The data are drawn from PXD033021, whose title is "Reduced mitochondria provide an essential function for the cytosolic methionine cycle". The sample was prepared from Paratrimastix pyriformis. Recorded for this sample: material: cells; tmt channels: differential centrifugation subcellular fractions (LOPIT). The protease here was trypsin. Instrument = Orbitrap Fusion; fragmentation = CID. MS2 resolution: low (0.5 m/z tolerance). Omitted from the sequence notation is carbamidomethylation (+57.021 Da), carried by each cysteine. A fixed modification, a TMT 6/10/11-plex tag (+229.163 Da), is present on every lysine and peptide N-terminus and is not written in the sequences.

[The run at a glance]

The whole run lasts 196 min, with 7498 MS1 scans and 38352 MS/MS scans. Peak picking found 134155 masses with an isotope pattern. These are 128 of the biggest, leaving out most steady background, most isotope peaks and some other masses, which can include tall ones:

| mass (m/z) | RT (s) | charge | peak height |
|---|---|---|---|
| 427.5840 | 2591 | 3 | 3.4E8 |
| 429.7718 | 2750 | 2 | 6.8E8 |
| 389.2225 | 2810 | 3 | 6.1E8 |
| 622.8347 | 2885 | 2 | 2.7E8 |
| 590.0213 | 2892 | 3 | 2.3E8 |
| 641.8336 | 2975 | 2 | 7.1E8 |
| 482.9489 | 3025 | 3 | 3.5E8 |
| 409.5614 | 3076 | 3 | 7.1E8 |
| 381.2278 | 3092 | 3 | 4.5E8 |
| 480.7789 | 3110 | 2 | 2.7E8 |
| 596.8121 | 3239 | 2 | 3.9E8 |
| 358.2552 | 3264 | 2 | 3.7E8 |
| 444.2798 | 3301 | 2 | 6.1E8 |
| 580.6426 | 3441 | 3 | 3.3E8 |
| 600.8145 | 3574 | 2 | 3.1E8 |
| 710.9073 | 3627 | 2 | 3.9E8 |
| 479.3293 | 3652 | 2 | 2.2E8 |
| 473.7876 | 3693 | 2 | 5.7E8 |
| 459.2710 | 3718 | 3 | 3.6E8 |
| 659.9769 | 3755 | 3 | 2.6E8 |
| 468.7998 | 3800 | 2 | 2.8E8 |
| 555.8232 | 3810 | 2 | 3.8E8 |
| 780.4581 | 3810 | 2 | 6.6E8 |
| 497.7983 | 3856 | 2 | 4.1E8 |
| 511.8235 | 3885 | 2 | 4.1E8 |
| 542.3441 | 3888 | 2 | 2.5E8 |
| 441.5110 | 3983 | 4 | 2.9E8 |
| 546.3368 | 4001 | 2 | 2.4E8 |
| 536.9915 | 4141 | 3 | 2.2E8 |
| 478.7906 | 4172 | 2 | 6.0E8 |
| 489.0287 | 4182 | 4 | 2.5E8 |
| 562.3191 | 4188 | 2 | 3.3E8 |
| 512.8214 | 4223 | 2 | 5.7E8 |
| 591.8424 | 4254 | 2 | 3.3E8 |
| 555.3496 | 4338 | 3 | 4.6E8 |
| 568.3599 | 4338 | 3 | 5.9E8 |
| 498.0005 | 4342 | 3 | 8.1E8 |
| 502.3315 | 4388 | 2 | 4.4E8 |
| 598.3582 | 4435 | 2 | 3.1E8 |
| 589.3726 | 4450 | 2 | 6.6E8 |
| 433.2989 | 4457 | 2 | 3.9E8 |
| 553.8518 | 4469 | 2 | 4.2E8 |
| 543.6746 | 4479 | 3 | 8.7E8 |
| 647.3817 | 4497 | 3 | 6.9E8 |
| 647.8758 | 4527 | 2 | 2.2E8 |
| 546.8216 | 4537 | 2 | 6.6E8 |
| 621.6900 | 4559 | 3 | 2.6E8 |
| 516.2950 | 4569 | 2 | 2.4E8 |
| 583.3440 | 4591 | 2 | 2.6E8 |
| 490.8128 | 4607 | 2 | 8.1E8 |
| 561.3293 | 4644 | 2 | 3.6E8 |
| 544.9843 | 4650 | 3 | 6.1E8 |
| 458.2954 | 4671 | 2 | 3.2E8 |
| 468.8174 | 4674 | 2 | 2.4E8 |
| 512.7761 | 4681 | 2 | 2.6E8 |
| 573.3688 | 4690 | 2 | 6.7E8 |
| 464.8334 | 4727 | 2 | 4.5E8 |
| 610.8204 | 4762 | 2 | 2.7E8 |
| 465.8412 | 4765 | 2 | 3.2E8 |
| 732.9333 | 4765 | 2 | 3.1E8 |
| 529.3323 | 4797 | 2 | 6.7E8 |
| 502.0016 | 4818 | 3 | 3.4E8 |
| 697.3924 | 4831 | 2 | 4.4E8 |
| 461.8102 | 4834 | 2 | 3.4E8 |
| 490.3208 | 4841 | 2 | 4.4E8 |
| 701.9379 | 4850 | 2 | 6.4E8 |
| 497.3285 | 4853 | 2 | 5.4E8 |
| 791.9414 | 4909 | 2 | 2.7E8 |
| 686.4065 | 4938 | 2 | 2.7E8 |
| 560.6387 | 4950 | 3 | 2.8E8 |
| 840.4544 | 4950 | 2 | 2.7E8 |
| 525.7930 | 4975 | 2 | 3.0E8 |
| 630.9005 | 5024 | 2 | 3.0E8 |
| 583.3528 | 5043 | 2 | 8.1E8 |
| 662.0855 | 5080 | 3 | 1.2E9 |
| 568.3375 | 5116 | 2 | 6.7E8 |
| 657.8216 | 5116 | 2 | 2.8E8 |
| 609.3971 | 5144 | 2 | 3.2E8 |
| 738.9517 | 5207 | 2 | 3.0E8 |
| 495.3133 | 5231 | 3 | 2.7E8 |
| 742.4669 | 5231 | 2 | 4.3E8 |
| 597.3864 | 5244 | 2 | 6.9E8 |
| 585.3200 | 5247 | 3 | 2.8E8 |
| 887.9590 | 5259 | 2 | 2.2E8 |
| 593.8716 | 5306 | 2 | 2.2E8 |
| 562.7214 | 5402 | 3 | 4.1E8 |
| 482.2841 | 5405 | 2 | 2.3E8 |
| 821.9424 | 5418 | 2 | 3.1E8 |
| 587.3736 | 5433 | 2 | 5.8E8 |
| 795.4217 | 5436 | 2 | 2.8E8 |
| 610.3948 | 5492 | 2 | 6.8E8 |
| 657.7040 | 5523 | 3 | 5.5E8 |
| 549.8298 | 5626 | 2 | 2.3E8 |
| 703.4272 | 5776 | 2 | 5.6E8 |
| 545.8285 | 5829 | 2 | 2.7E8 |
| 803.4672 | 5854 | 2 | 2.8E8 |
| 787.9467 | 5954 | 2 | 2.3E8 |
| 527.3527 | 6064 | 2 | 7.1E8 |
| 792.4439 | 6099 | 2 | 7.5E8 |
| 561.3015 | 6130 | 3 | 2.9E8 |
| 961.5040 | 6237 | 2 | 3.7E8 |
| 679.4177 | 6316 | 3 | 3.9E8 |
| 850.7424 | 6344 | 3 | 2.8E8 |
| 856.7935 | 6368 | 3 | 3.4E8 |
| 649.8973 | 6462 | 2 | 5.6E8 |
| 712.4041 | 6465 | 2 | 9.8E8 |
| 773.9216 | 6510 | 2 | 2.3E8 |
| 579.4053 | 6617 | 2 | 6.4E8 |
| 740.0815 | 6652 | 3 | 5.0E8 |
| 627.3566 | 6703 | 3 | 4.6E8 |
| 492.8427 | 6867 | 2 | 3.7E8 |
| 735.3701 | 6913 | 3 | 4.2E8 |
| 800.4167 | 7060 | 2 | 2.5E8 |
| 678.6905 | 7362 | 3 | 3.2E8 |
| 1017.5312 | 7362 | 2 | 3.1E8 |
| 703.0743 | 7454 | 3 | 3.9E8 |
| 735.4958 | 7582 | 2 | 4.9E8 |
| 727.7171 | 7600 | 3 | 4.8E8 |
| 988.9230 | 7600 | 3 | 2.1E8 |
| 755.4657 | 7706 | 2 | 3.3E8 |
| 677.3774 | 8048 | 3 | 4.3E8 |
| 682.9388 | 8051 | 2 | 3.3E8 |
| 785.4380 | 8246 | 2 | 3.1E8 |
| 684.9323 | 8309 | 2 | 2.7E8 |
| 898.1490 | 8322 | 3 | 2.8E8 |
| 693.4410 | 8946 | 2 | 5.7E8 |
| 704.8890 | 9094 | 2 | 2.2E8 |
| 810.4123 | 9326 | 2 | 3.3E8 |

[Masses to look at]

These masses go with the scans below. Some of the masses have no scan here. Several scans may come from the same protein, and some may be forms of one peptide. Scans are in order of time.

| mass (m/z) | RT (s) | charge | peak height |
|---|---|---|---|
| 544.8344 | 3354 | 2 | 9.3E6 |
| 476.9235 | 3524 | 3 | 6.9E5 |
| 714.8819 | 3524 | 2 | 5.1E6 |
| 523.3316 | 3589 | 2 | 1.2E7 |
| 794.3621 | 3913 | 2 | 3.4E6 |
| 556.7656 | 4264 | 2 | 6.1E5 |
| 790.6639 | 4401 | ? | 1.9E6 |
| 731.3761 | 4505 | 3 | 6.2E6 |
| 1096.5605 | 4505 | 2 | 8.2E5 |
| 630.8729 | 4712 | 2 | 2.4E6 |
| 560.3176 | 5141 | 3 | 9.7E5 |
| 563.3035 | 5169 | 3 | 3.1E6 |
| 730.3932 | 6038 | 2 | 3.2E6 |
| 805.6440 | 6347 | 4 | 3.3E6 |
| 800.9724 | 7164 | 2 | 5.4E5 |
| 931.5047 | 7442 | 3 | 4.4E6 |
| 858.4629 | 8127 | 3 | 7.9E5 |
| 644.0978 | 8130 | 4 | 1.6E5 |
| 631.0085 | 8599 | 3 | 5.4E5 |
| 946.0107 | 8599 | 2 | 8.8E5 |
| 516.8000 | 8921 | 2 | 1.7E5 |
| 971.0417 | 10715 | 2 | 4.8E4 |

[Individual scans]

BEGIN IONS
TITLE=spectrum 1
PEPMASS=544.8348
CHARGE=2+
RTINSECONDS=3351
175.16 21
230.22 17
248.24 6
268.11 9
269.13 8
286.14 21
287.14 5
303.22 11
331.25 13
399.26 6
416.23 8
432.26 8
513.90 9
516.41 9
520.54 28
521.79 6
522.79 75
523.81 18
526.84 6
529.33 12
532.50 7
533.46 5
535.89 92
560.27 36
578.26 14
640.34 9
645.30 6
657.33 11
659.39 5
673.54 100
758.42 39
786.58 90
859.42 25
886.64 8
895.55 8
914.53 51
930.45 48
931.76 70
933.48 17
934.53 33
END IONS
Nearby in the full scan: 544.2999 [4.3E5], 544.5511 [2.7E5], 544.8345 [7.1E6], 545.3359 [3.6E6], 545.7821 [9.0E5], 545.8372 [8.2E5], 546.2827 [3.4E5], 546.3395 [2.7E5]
Peak annotations: 175.16 (y1+) | 416.23 (y3+) | 529.33 (y4+) | 657.33 (y5+) | 758.42 (y6+) | 331.25 (b1+) | 432.26 (b2+) | 560.27 (b3+) | 673.54 (b4+) | 786.58 (b5+) | 914.53 (b6+) | 286.14 (y2-NH3+) | 399.26 (y3-NH3+) | 640.34 (y5-NH3+) | 886.64 (a6+) | 303.22 (y2+ or a1+) | 535.89 (prec-H2O++)
Plausible peptides:
  TTQLIQR | secure
Source protein: Endoplasmic reticulum transmembrane protein (PAPYR_4311, A0ABQ8US69)

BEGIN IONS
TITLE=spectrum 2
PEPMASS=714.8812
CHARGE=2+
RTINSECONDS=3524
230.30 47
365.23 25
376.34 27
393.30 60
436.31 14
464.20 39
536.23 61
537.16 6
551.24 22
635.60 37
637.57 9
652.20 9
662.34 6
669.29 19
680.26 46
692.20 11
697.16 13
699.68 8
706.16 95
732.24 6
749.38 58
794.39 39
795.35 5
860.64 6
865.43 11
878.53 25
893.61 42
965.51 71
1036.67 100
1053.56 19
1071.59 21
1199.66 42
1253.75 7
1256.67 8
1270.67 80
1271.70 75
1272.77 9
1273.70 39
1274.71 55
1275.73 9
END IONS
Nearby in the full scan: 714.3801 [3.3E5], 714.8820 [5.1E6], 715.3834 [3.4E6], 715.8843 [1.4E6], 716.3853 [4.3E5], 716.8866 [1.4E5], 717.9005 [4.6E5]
Peak annotations: 376.34 (y1+) | 536.23 (y2+) | 635.60 (y3+) | 749.38 (y4+) | 878.53 (y5+) | 965.51 (y6+) | 1036.67 (y7+) | 393.30 (b1+) | 464.20 (b2+) | 551.24 (b3+) | 680.26 (b4+) | 794.39 (b5+) | 893.61 (b6+) | 1053.56 (b7+) | 732.24 (y4-NH3+) | 860.64 (y5-H2O+) | 662.34 (b4-H2O+) | 365.23 (a1+) | 436.31 (a2+) | 865.43 (a6+) | 706.16 (prec-H2O++) | 537.16 (y2+ iso1) | 795.35 (b5+ iso1)
Plausible peptides:
  YASENVCK | secure
Source protein: Ras-related protein Rab-1A (PAPYR_3718, A0ABQ8UNY9)

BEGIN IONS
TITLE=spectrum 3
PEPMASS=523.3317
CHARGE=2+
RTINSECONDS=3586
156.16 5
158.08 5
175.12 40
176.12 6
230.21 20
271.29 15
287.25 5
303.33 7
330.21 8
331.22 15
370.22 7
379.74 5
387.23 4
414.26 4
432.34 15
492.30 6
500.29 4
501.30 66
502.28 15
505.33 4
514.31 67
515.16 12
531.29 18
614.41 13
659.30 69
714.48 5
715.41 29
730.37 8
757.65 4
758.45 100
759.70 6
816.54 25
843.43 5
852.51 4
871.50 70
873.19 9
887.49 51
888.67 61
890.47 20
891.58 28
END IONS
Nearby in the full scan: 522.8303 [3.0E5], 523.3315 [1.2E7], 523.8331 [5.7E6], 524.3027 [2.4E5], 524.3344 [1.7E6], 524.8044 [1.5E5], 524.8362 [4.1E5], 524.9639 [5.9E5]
Peak annotations: 175.12 (y1+) | 387.23 (y3+) | 614.41 (y5+) | 715.41 (y6+) | 331.22 (b1+) | 432.34 (b2+) | 531.29 (b3+) | 659.30 (b4+) | 758.45 (b5+) | 871.50 (b6+) | 158.08 (y1-NH3+) | 370.22 (y3-NH3+) | 414.26 (b2-H2O+) | 303.33 (a1+) | 730.37 (a5+) | 843.43 (a6+) | 514.31 (prec-H2O++)
Plausible peptides:
  TTVQVIR | secure
Source protein: Endoplasmic reticulum transmembrane protein (PAPYR_4311, A0ABQ8US69)

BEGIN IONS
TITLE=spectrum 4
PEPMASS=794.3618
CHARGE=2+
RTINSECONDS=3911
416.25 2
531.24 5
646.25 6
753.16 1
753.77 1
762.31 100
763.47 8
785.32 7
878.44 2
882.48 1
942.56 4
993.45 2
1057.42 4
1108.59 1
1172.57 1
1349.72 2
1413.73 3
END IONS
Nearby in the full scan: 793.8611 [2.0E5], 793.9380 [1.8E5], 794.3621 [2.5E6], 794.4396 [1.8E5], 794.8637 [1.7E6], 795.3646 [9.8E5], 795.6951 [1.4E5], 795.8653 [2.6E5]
Peak annotations: 942.56 (y7+) | 416.25 (b2+) | 646.25 (b4+) | 1413.73 (b10+) | 785.32 (prec-H2O++)
Plausible peptides:
  ADDDTYM(+15.99)QLDR | secure
Source protein: Hexosyltransferase (PAPYR_10040, A0ABQ8U6T3)

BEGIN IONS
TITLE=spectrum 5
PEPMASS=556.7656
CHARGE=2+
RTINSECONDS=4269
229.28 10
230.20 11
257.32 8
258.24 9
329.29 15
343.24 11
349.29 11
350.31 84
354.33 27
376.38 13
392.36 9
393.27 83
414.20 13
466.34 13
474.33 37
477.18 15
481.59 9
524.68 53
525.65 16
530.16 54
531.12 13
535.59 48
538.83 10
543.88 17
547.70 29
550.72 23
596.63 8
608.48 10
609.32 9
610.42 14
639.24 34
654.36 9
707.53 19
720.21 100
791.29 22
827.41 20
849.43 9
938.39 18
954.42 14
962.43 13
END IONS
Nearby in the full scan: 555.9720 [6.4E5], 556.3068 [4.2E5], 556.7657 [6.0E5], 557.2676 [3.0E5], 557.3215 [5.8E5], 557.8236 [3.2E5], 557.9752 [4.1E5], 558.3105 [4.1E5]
Peak annotations: 393.27 (y3+) | 639.24 (y5+) | 474.33 (b2+) | 720.21 (b4+) | 791.29 (b5+) | 938.39 (b6+) | 547.70 (prec-H2O++)
Plausible peptides:
  EDMDAFR | uncertain
Source protein: PH domain-containing protein (PAPYR_2006, A0ABQ8USC6), if the peptide is right

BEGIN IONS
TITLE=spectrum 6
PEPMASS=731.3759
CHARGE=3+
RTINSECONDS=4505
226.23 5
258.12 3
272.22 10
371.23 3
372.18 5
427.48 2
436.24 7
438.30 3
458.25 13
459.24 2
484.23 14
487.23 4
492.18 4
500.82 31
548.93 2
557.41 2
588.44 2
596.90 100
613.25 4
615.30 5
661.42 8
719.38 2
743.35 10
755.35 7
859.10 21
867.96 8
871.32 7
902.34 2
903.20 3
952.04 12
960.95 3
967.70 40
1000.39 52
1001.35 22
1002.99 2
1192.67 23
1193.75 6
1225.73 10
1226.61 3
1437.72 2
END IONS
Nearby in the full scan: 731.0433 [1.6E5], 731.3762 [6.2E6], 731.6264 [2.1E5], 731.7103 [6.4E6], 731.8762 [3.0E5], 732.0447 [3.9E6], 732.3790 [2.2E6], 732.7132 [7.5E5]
Peak annotations: 272.22 (y2+) | 371.23 (y3+) | 458.25 (y4+) | 557.41 (y5+) | 755.35 (y7+) | 967.70 (y9+) | 484.23 (y9++) | 1192.67 (y11+) | 596.90 (y11++) | 661.42 (y12++) | 372.18 (b2+) | 487.23 (b3+) | 615.30 (b4+) | 743.35 (b5+) | 871.32 (b6+) | 1000.39 (b7+) | 500.82 (b7++) | 1225.73 (b9+) | 613.25 (b9++) | 1437.72 (b11+) | 719.38 (b11++) | 867.96 (b14++) | 960.95 (b16++) | 859.10 (b14-H2O++) | 952.04 (b16-H2O++) | 1001.35 (b7+ iso1) | 1193.75 (y11+ iso1) | 1226.61 (b9+ iso1)
Plausible peptides:
  AADQQQEPQPDPTVSVPR | secure
Source protein: U3 small nucleolar RNA-associated protein 12 (PAPYR_6107, A0ABQ8UIC0)

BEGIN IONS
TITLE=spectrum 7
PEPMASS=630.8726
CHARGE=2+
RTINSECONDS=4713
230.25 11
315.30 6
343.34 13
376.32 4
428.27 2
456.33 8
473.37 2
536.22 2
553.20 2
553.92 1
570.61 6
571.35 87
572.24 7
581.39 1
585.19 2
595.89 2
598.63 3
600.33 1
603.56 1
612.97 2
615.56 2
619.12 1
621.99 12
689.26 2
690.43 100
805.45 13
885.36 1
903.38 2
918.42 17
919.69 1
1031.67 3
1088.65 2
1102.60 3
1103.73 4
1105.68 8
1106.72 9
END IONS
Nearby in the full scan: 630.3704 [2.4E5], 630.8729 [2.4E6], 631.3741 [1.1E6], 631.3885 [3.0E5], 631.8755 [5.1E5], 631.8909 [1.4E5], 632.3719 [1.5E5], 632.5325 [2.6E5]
Peak annotations: 376.32 (y1+) | 690.43 (y4+) | 805.45 (y5+) | 918.42 (y6+) | 343.34 (b1+) | 456.33 (b2+) | 571.35 (b3+) | 315.30 (a1+) | 621.99 (prec-H2O++) | 572.24 (b3+ iso1)
Plausible peptides:
  IIDGPCK | uncertain
  LIDGPCK | uncertain
Source protein: Uncharacterized protein (PAPYR_7666, A0ABQ8UCC8), if the peptide is right

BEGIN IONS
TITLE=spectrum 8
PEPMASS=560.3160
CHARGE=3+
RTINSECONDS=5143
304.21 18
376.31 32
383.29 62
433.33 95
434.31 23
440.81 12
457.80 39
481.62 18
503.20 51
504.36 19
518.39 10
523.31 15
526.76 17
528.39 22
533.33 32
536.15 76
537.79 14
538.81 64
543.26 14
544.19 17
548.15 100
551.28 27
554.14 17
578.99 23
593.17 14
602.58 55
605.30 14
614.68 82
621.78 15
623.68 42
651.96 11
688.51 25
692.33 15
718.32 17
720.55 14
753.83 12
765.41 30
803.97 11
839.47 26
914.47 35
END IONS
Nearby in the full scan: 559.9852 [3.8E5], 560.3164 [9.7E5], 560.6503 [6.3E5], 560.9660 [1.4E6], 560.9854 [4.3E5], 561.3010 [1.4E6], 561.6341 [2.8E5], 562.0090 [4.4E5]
Peak annotations: 304.21 (y2+) | 518.39 (y4+) | 605.30 (y5+) | 718.32 (y6+) | 914.47 (y8+) | 457.80 (y8++) | 578.99 (y10++) | 523.31 (b3+) | 765.41 (b5+) | 383.29 (b5++) | 481.62 (b7++) | 537.79 (b8++) | 688.51 (b11++)
Plausible peptides:
  VGHLEPVLSVDER | probable
Source protein: PH domain-containing protein (PAPYR_2006, A0ABQ8USC6)

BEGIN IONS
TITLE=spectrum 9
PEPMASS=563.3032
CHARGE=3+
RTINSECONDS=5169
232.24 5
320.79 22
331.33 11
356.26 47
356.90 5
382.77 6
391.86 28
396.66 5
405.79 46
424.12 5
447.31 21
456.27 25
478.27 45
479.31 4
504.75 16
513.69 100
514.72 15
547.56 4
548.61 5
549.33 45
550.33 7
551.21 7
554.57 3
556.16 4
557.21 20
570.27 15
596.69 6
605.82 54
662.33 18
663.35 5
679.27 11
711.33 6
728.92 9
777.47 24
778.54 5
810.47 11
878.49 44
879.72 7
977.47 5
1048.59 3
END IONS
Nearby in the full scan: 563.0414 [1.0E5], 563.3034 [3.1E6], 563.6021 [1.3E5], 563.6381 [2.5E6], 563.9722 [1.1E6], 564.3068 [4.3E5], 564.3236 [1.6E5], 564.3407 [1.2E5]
Peak annotations: 232.24 (y2+) | 331.33 (y3+) | 478.27 (y4+) | 549.33 (y5+) | 662.33 (y6+) | 777.47 (y7+) | 878.49 (y8+) | 977.47 (y9+) | 1048.59 (y10+) | 424.12 (b2+) | 320.79 (b4++) | 711.33 (b5+) | 356.26 (b5++) | 810.47 (b6+) | 405.79 (b6++) | 456.27 (b7++) | 513.69 (b8++) | 570.27 (b9++) | 605.82 (b10++) | 679.27 (b11++) | 728.92 (b12++) | 447.31 (b7-H2O++) | 504.75 (b8-H2O++) | 479.31 (y4+ iso1) | 550.33 (y5+ iso1) | 663.35 (y6+ iso1) | 778.54 (y7+ iso1)
Plausible peptides:
  GHTDAVTDLAFVGR | secure
Source protein: U3 small nucleolar RNA-associated protein 12 (PAPYR_6107, A0ABQ8UIC0)

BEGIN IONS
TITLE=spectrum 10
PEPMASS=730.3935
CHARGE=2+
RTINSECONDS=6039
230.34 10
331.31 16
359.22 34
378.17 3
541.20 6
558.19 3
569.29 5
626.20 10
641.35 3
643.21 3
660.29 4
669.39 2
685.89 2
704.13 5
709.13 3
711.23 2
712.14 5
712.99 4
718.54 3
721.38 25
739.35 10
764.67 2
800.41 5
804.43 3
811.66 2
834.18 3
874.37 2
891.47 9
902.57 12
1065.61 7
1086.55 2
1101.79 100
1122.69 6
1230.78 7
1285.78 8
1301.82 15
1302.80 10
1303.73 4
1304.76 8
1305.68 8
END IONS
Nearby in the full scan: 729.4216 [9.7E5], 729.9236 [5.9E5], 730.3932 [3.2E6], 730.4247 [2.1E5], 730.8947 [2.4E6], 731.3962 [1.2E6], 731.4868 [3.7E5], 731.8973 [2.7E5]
Peak annotations: 558.19 (y4+) | 891.47 (y7+) | 1101.79 (y9+) | 359.22 (b1+) | 569.29 (b3+) | 626.20 (b4+) | 739.35 (b5+) | 902.57 (b6+) | 1065.61 (b7+) | 1122.69 (b8+) | 1285.78 (b9+) | 378.17 (y3-NH3+) | 331.31 (a1+)
Plausible peptides:
  EPLGIYYGYR | secure
Source protein: Hexosyltransferase (PAPYR_10040, A0ABQ8U6T3)

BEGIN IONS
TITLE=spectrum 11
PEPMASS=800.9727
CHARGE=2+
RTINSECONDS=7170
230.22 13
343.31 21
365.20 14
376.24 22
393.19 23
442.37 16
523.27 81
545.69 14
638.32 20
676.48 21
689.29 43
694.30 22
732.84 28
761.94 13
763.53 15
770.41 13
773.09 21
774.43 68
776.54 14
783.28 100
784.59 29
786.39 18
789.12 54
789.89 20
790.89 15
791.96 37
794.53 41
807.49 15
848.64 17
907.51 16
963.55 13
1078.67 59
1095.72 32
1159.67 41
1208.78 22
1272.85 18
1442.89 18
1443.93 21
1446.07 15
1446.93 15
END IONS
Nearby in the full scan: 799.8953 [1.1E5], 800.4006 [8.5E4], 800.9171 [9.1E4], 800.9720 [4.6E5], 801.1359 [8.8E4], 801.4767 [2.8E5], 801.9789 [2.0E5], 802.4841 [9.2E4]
Peak annotations: 376.24 (y1+) | 523.27 (y2+) | 638.32 (y3+) | 794.53 (y5+) | 907.51 (y6+) | 1095.72 (y8+) | 1208.78 (y9+) | 393.19 (b1+) | 694.30 (b4+) | 807.49 (b5+) | 963.55 (b7+) | 1078.67 (b8+) | 776.54 (y5-H2O+) | 676.48 (b4-H2O+) | 365.20 (a1+) | 791.96 (prec-H2O++)
Plausible peptides:
  YISTIGVDFK | secure
Source protein: Ras-related protein Rab-1A (PAPYR_3718, A0ABQ8UNY9)

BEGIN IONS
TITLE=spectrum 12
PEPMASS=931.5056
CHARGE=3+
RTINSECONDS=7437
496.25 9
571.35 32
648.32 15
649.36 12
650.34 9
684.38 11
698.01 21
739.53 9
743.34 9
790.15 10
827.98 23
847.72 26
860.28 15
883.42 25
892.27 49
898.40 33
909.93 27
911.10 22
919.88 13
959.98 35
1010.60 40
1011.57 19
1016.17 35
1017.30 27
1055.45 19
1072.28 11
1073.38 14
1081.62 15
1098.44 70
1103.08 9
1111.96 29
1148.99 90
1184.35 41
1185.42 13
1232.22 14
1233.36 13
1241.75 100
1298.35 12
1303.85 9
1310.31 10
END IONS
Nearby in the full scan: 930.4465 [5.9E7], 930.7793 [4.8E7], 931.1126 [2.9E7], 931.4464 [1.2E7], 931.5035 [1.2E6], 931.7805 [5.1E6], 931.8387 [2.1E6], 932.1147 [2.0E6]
Peak annotations: 571.35 (y5+) | 684.38 (y6+) | 1010.60 (y10+) | 1081.62 (y11+) | 919.88 (y20++) | 739.53 (b5+) | 883.42 (b7+) | 892.27 (b18++) | 1055.45 (b22++) | 1111.96 (b23++) | 847.72 (b17-H2O++) | 1011.57 (y10+ iso1)
Plausible peptides:
  LSLPVSGAASSGPEGTAAPSAALPEAVR | probable
Source protein: U3 small nucleolar RNA-associated protein 12 (PAPYR_6107, A0ABQ8UIC0)

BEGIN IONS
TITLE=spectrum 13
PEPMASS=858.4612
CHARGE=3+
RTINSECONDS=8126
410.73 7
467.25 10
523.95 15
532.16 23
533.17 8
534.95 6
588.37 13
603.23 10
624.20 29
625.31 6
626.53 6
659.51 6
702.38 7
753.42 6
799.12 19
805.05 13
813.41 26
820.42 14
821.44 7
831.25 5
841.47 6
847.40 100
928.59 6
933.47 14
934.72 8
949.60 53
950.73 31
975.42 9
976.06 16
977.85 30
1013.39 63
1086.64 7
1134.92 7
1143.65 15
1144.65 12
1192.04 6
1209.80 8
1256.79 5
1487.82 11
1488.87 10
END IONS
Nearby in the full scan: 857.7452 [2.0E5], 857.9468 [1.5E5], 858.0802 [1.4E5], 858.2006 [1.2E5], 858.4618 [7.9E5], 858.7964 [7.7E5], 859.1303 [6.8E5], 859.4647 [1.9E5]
Peak annotations: 753.42 (y7+) | 949.60 (y9+) | 1086.64 (y10+) | 1143.65 (y11+) | 1256.79 (y12+) | 820.42 (b7+) | 410.73 (b7++) | 933.47 (b8+) | 523.95 (b9++) | 588.37 (b10++) | 659.51 (b12++) | 1487.82 (b14+) | 813.41 (b15++) | 975.42 (b18++) | 467.25 (y14+++ or b8++) | 624.20 (y6+ or b11++) | 821.44 (b7+ iso1) | 950.73 (y9+ iso1) | 1144.65 (y11+ iso1) | 1488.87 (b14+ iso1)
Plausible peptides:
  GSGNFGALLEAALGHPVEPTPGPR | probable
Source protein: Proteasome assembly chaperone 2 (PAPYR_3511, A0ABQ8UMR0)

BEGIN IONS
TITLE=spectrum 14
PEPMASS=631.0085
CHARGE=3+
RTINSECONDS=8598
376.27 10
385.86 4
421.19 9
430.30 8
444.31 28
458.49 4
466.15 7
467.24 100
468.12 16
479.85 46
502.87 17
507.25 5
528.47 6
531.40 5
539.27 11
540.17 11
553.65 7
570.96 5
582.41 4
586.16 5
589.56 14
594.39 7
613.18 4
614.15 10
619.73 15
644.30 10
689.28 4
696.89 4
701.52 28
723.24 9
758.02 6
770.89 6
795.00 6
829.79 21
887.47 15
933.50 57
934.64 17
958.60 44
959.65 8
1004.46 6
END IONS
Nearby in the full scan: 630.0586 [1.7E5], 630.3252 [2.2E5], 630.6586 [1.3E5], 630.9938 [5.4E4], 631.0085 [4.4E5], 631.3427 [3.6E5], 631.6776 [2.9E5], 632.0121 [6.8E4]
Peak annotations: 466.15 (y3+) | 594.39 (y4+) | 723.24 (y5+) | 933.50 (y7+) | 467.24 (y7++) | 1004.46 (y8+) | 502.87 (y8++) | 531.40 (b3+) | 644.30 (b4+) | 701.52 (b5+) | 887.47 (b6+) | 444.31 (b6++) | 958.60 (b7+) | 479.85 (b7++) | 528.47 (b8++) | 795.00 (b12++) | 934.64 (y7+ iso1) | 959.65 (b7+ iso1)
Plausible peptides:
  MGLLGWAPLEQYQR | secure
Source protein: Proteasome assembly chaperone 2 (PAPYR_3511, A0ABQ8UMR0)

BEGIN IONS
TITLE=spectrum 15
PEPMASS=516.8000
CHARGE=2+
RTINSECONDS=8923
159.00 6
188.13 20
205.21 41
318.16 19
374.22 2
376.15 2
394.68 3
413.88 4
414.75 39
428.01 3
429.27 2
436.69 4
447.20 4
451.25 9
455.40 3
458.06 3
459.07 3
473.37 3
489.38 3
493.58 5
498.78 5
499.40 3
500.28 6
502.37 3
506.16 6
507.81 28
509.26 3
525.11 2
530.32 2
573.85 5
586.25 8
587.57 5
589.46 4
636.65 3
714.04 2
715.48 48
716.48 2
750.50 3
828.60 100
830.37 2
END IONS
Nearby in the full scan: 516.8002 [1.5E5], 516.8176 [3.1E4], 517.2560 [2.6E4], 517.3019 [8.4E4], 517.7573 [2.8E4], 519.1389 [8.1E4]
Peak annotations: 205.21 (y1+) | 318.16 (y2+) | 447.20 (y3+) | 374.22 (b2+) | 473.37 (b3+) | 586.25 (b4+) | 715.48 (b5+) | 828.60 (b6+) | 188.13 (y1-NH3+) | 429.27 (y3-H2O+) | 455.40 (b3-H2O+) | 507.81 (prec-H2O++) | 159.00 (imm W)
Plausible peptides:
  SGVLELW | secure
Source protein: U3 small nucleolar RNA-associated protein 12 (PAPYR_6107, A0ABQ8UIC0)

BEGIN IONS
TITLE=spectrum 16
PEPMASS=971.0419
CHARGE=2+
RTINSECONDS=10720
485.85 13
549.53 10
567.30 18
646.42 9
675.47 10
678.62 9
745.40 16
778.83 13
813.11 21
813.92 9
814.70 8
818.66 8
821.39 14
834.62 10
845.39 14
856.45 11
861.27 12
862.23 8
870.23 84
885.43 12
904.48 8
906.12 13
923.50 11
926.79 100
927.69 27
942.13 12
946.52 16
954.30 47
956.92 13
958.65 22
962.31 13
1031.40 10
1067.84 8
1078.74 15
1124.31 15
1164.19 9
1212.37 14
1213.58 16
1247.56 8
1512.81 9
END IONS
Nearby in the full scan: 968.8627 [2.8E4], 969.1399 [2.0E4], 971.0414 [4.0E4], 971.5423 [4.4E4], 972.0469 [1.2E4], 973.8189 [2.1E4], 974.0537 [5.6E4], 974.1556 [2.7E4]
Peak annotations: none made
Plausible peptides: no reliable match

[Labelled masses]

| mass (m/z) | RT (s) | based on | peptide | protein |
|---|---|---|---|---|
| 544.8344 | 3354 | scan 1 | TTQLIQR | Endoplasmic reticulum transmembrane protein (A0ABQ8US69) |
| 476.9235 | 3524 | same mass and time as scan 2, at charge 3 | YASENVCK | Ras-related protein Rab-1A (A0ABQ8UNY9) |
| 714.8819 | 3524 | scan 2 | YASENVCK | Ras-related protein Rab-1A (A0ABQ8UNY9) |
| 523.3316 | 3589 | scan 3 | TTVQVIR | Endoplasmic reticulum transmembrane protein (A0ABQ8US69) |
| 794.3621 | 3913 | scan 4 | ADDDTYM(+15.99)QLDR | Hexosyltransferase (A0ABQ8U6T3) |
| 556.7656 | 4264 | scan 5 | EDMDAFR (only a guess) | PH domain-containing protein (A0ABQ8USC6), if the peptide is right |
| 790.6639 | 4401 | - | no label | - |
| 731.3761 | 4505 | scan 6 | AADQQQEPQPDPTVSVPR | U3 small nucleolar RNA-associated protein 12 (A0ABQ8UIC0) |
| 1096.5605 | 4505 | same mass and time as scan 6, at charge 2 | AADQQQEPQPDPTVSVPR | U3 small nucleolar RNA-associated protein 12 (A0ABQ8UIC0) |
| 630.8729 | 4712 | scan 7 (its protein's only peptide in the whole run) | IIDGPCK (only a guess) | Uncharacterized protein (A0ABQ8UCC8), if the peptide is right (rests on one peptide) |
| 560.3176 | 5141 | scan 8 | VGHLEPVLSVDER | PH domain-containing protein (A0ABQ8USC6) |
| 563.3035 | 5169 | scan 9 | GHTDAVTDLAFVGR | U3 small nucleolar RNA-associated protein 12 (A0ABQ8UIC0) |
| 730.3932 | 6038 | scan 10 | EPLGIYYGYR | Hexosyltransferase (A0ABQ8U6T3) |
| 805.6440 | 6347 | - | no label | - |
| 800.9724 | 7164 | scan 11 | YISTIGVDFK | Ras-related protein Rab-1A (A0ABQ8UNY9) |
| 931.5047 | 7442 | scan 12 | LSLPVSGAASSGPEGTAAPSAALPEAVR | U3 small nucleolar RNA-associated protein 12 (A0ABQ8UIC0) |
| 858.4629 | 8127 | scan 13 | GSGNFGALLEAALGHPVEPTPGPR | Proteasome assembly chaperone 2 (A0ABQ8UMR0) |
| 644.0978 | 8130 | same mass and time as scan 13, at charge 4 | GSGNFGALLEAALGHPVEPTPGPR | Proteasome assembly chaperone 2 (A0ABQ8UMR0) |
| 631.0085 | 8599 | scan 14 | MGLLGWAPLEQYQR | Proteasome assembly chaperone 2 (A0ABQ8UMR0) |
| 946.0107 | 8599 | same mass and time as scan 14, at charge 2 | MGLLGWAPLEQYQR | Proteasome assembly chaperone 2 (A0ABQ8UMR0) |
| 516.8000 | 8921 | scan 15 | SGVLELW | U3 small nucleolar RNA-associated protein 12 (A0ABQ8UIC0) |
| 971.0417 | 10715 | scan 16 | no label | - |

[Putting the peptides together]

- Scans 1 and 3: 2 peptides of Endoplasmic reticulum transmembrane protein (PAPYR_4311, A0ABQ8US69). These scans cover residues 119-125 and 135-141 of its 154 residues.
- Scans 2 and 11: 2 peptides of Ras-related protein Rab-1A (PAPYR_3718, A0ABQ8UNY9). These scans cover residues 36-45 and 108-115 of its 201 residues.
- Scans 4 and 10: 2 peptides of Hexosyltransferase (PAPYR_10040, A0ABQ8U6T3). These scans cover residues 199-209 and 218-227 of its 344 residues.
- Scans 6, 9, 12 and 15: 4 peptides of U3 small nucleolar RNA-associated protein 12 (PAPYR_6107, A0ABQ8UIC0). These scans cover residues 160-173, 533-560, 696-702 and 1244-1261 of its 1274 residues.
- Scans 13 and 14: 2 peptides of Proteasome assembly chaperone 2 (PAPYR_3511, A0ABQ8UMR0). These scans cover residues 176-189 and 196-219 of its 350 residues.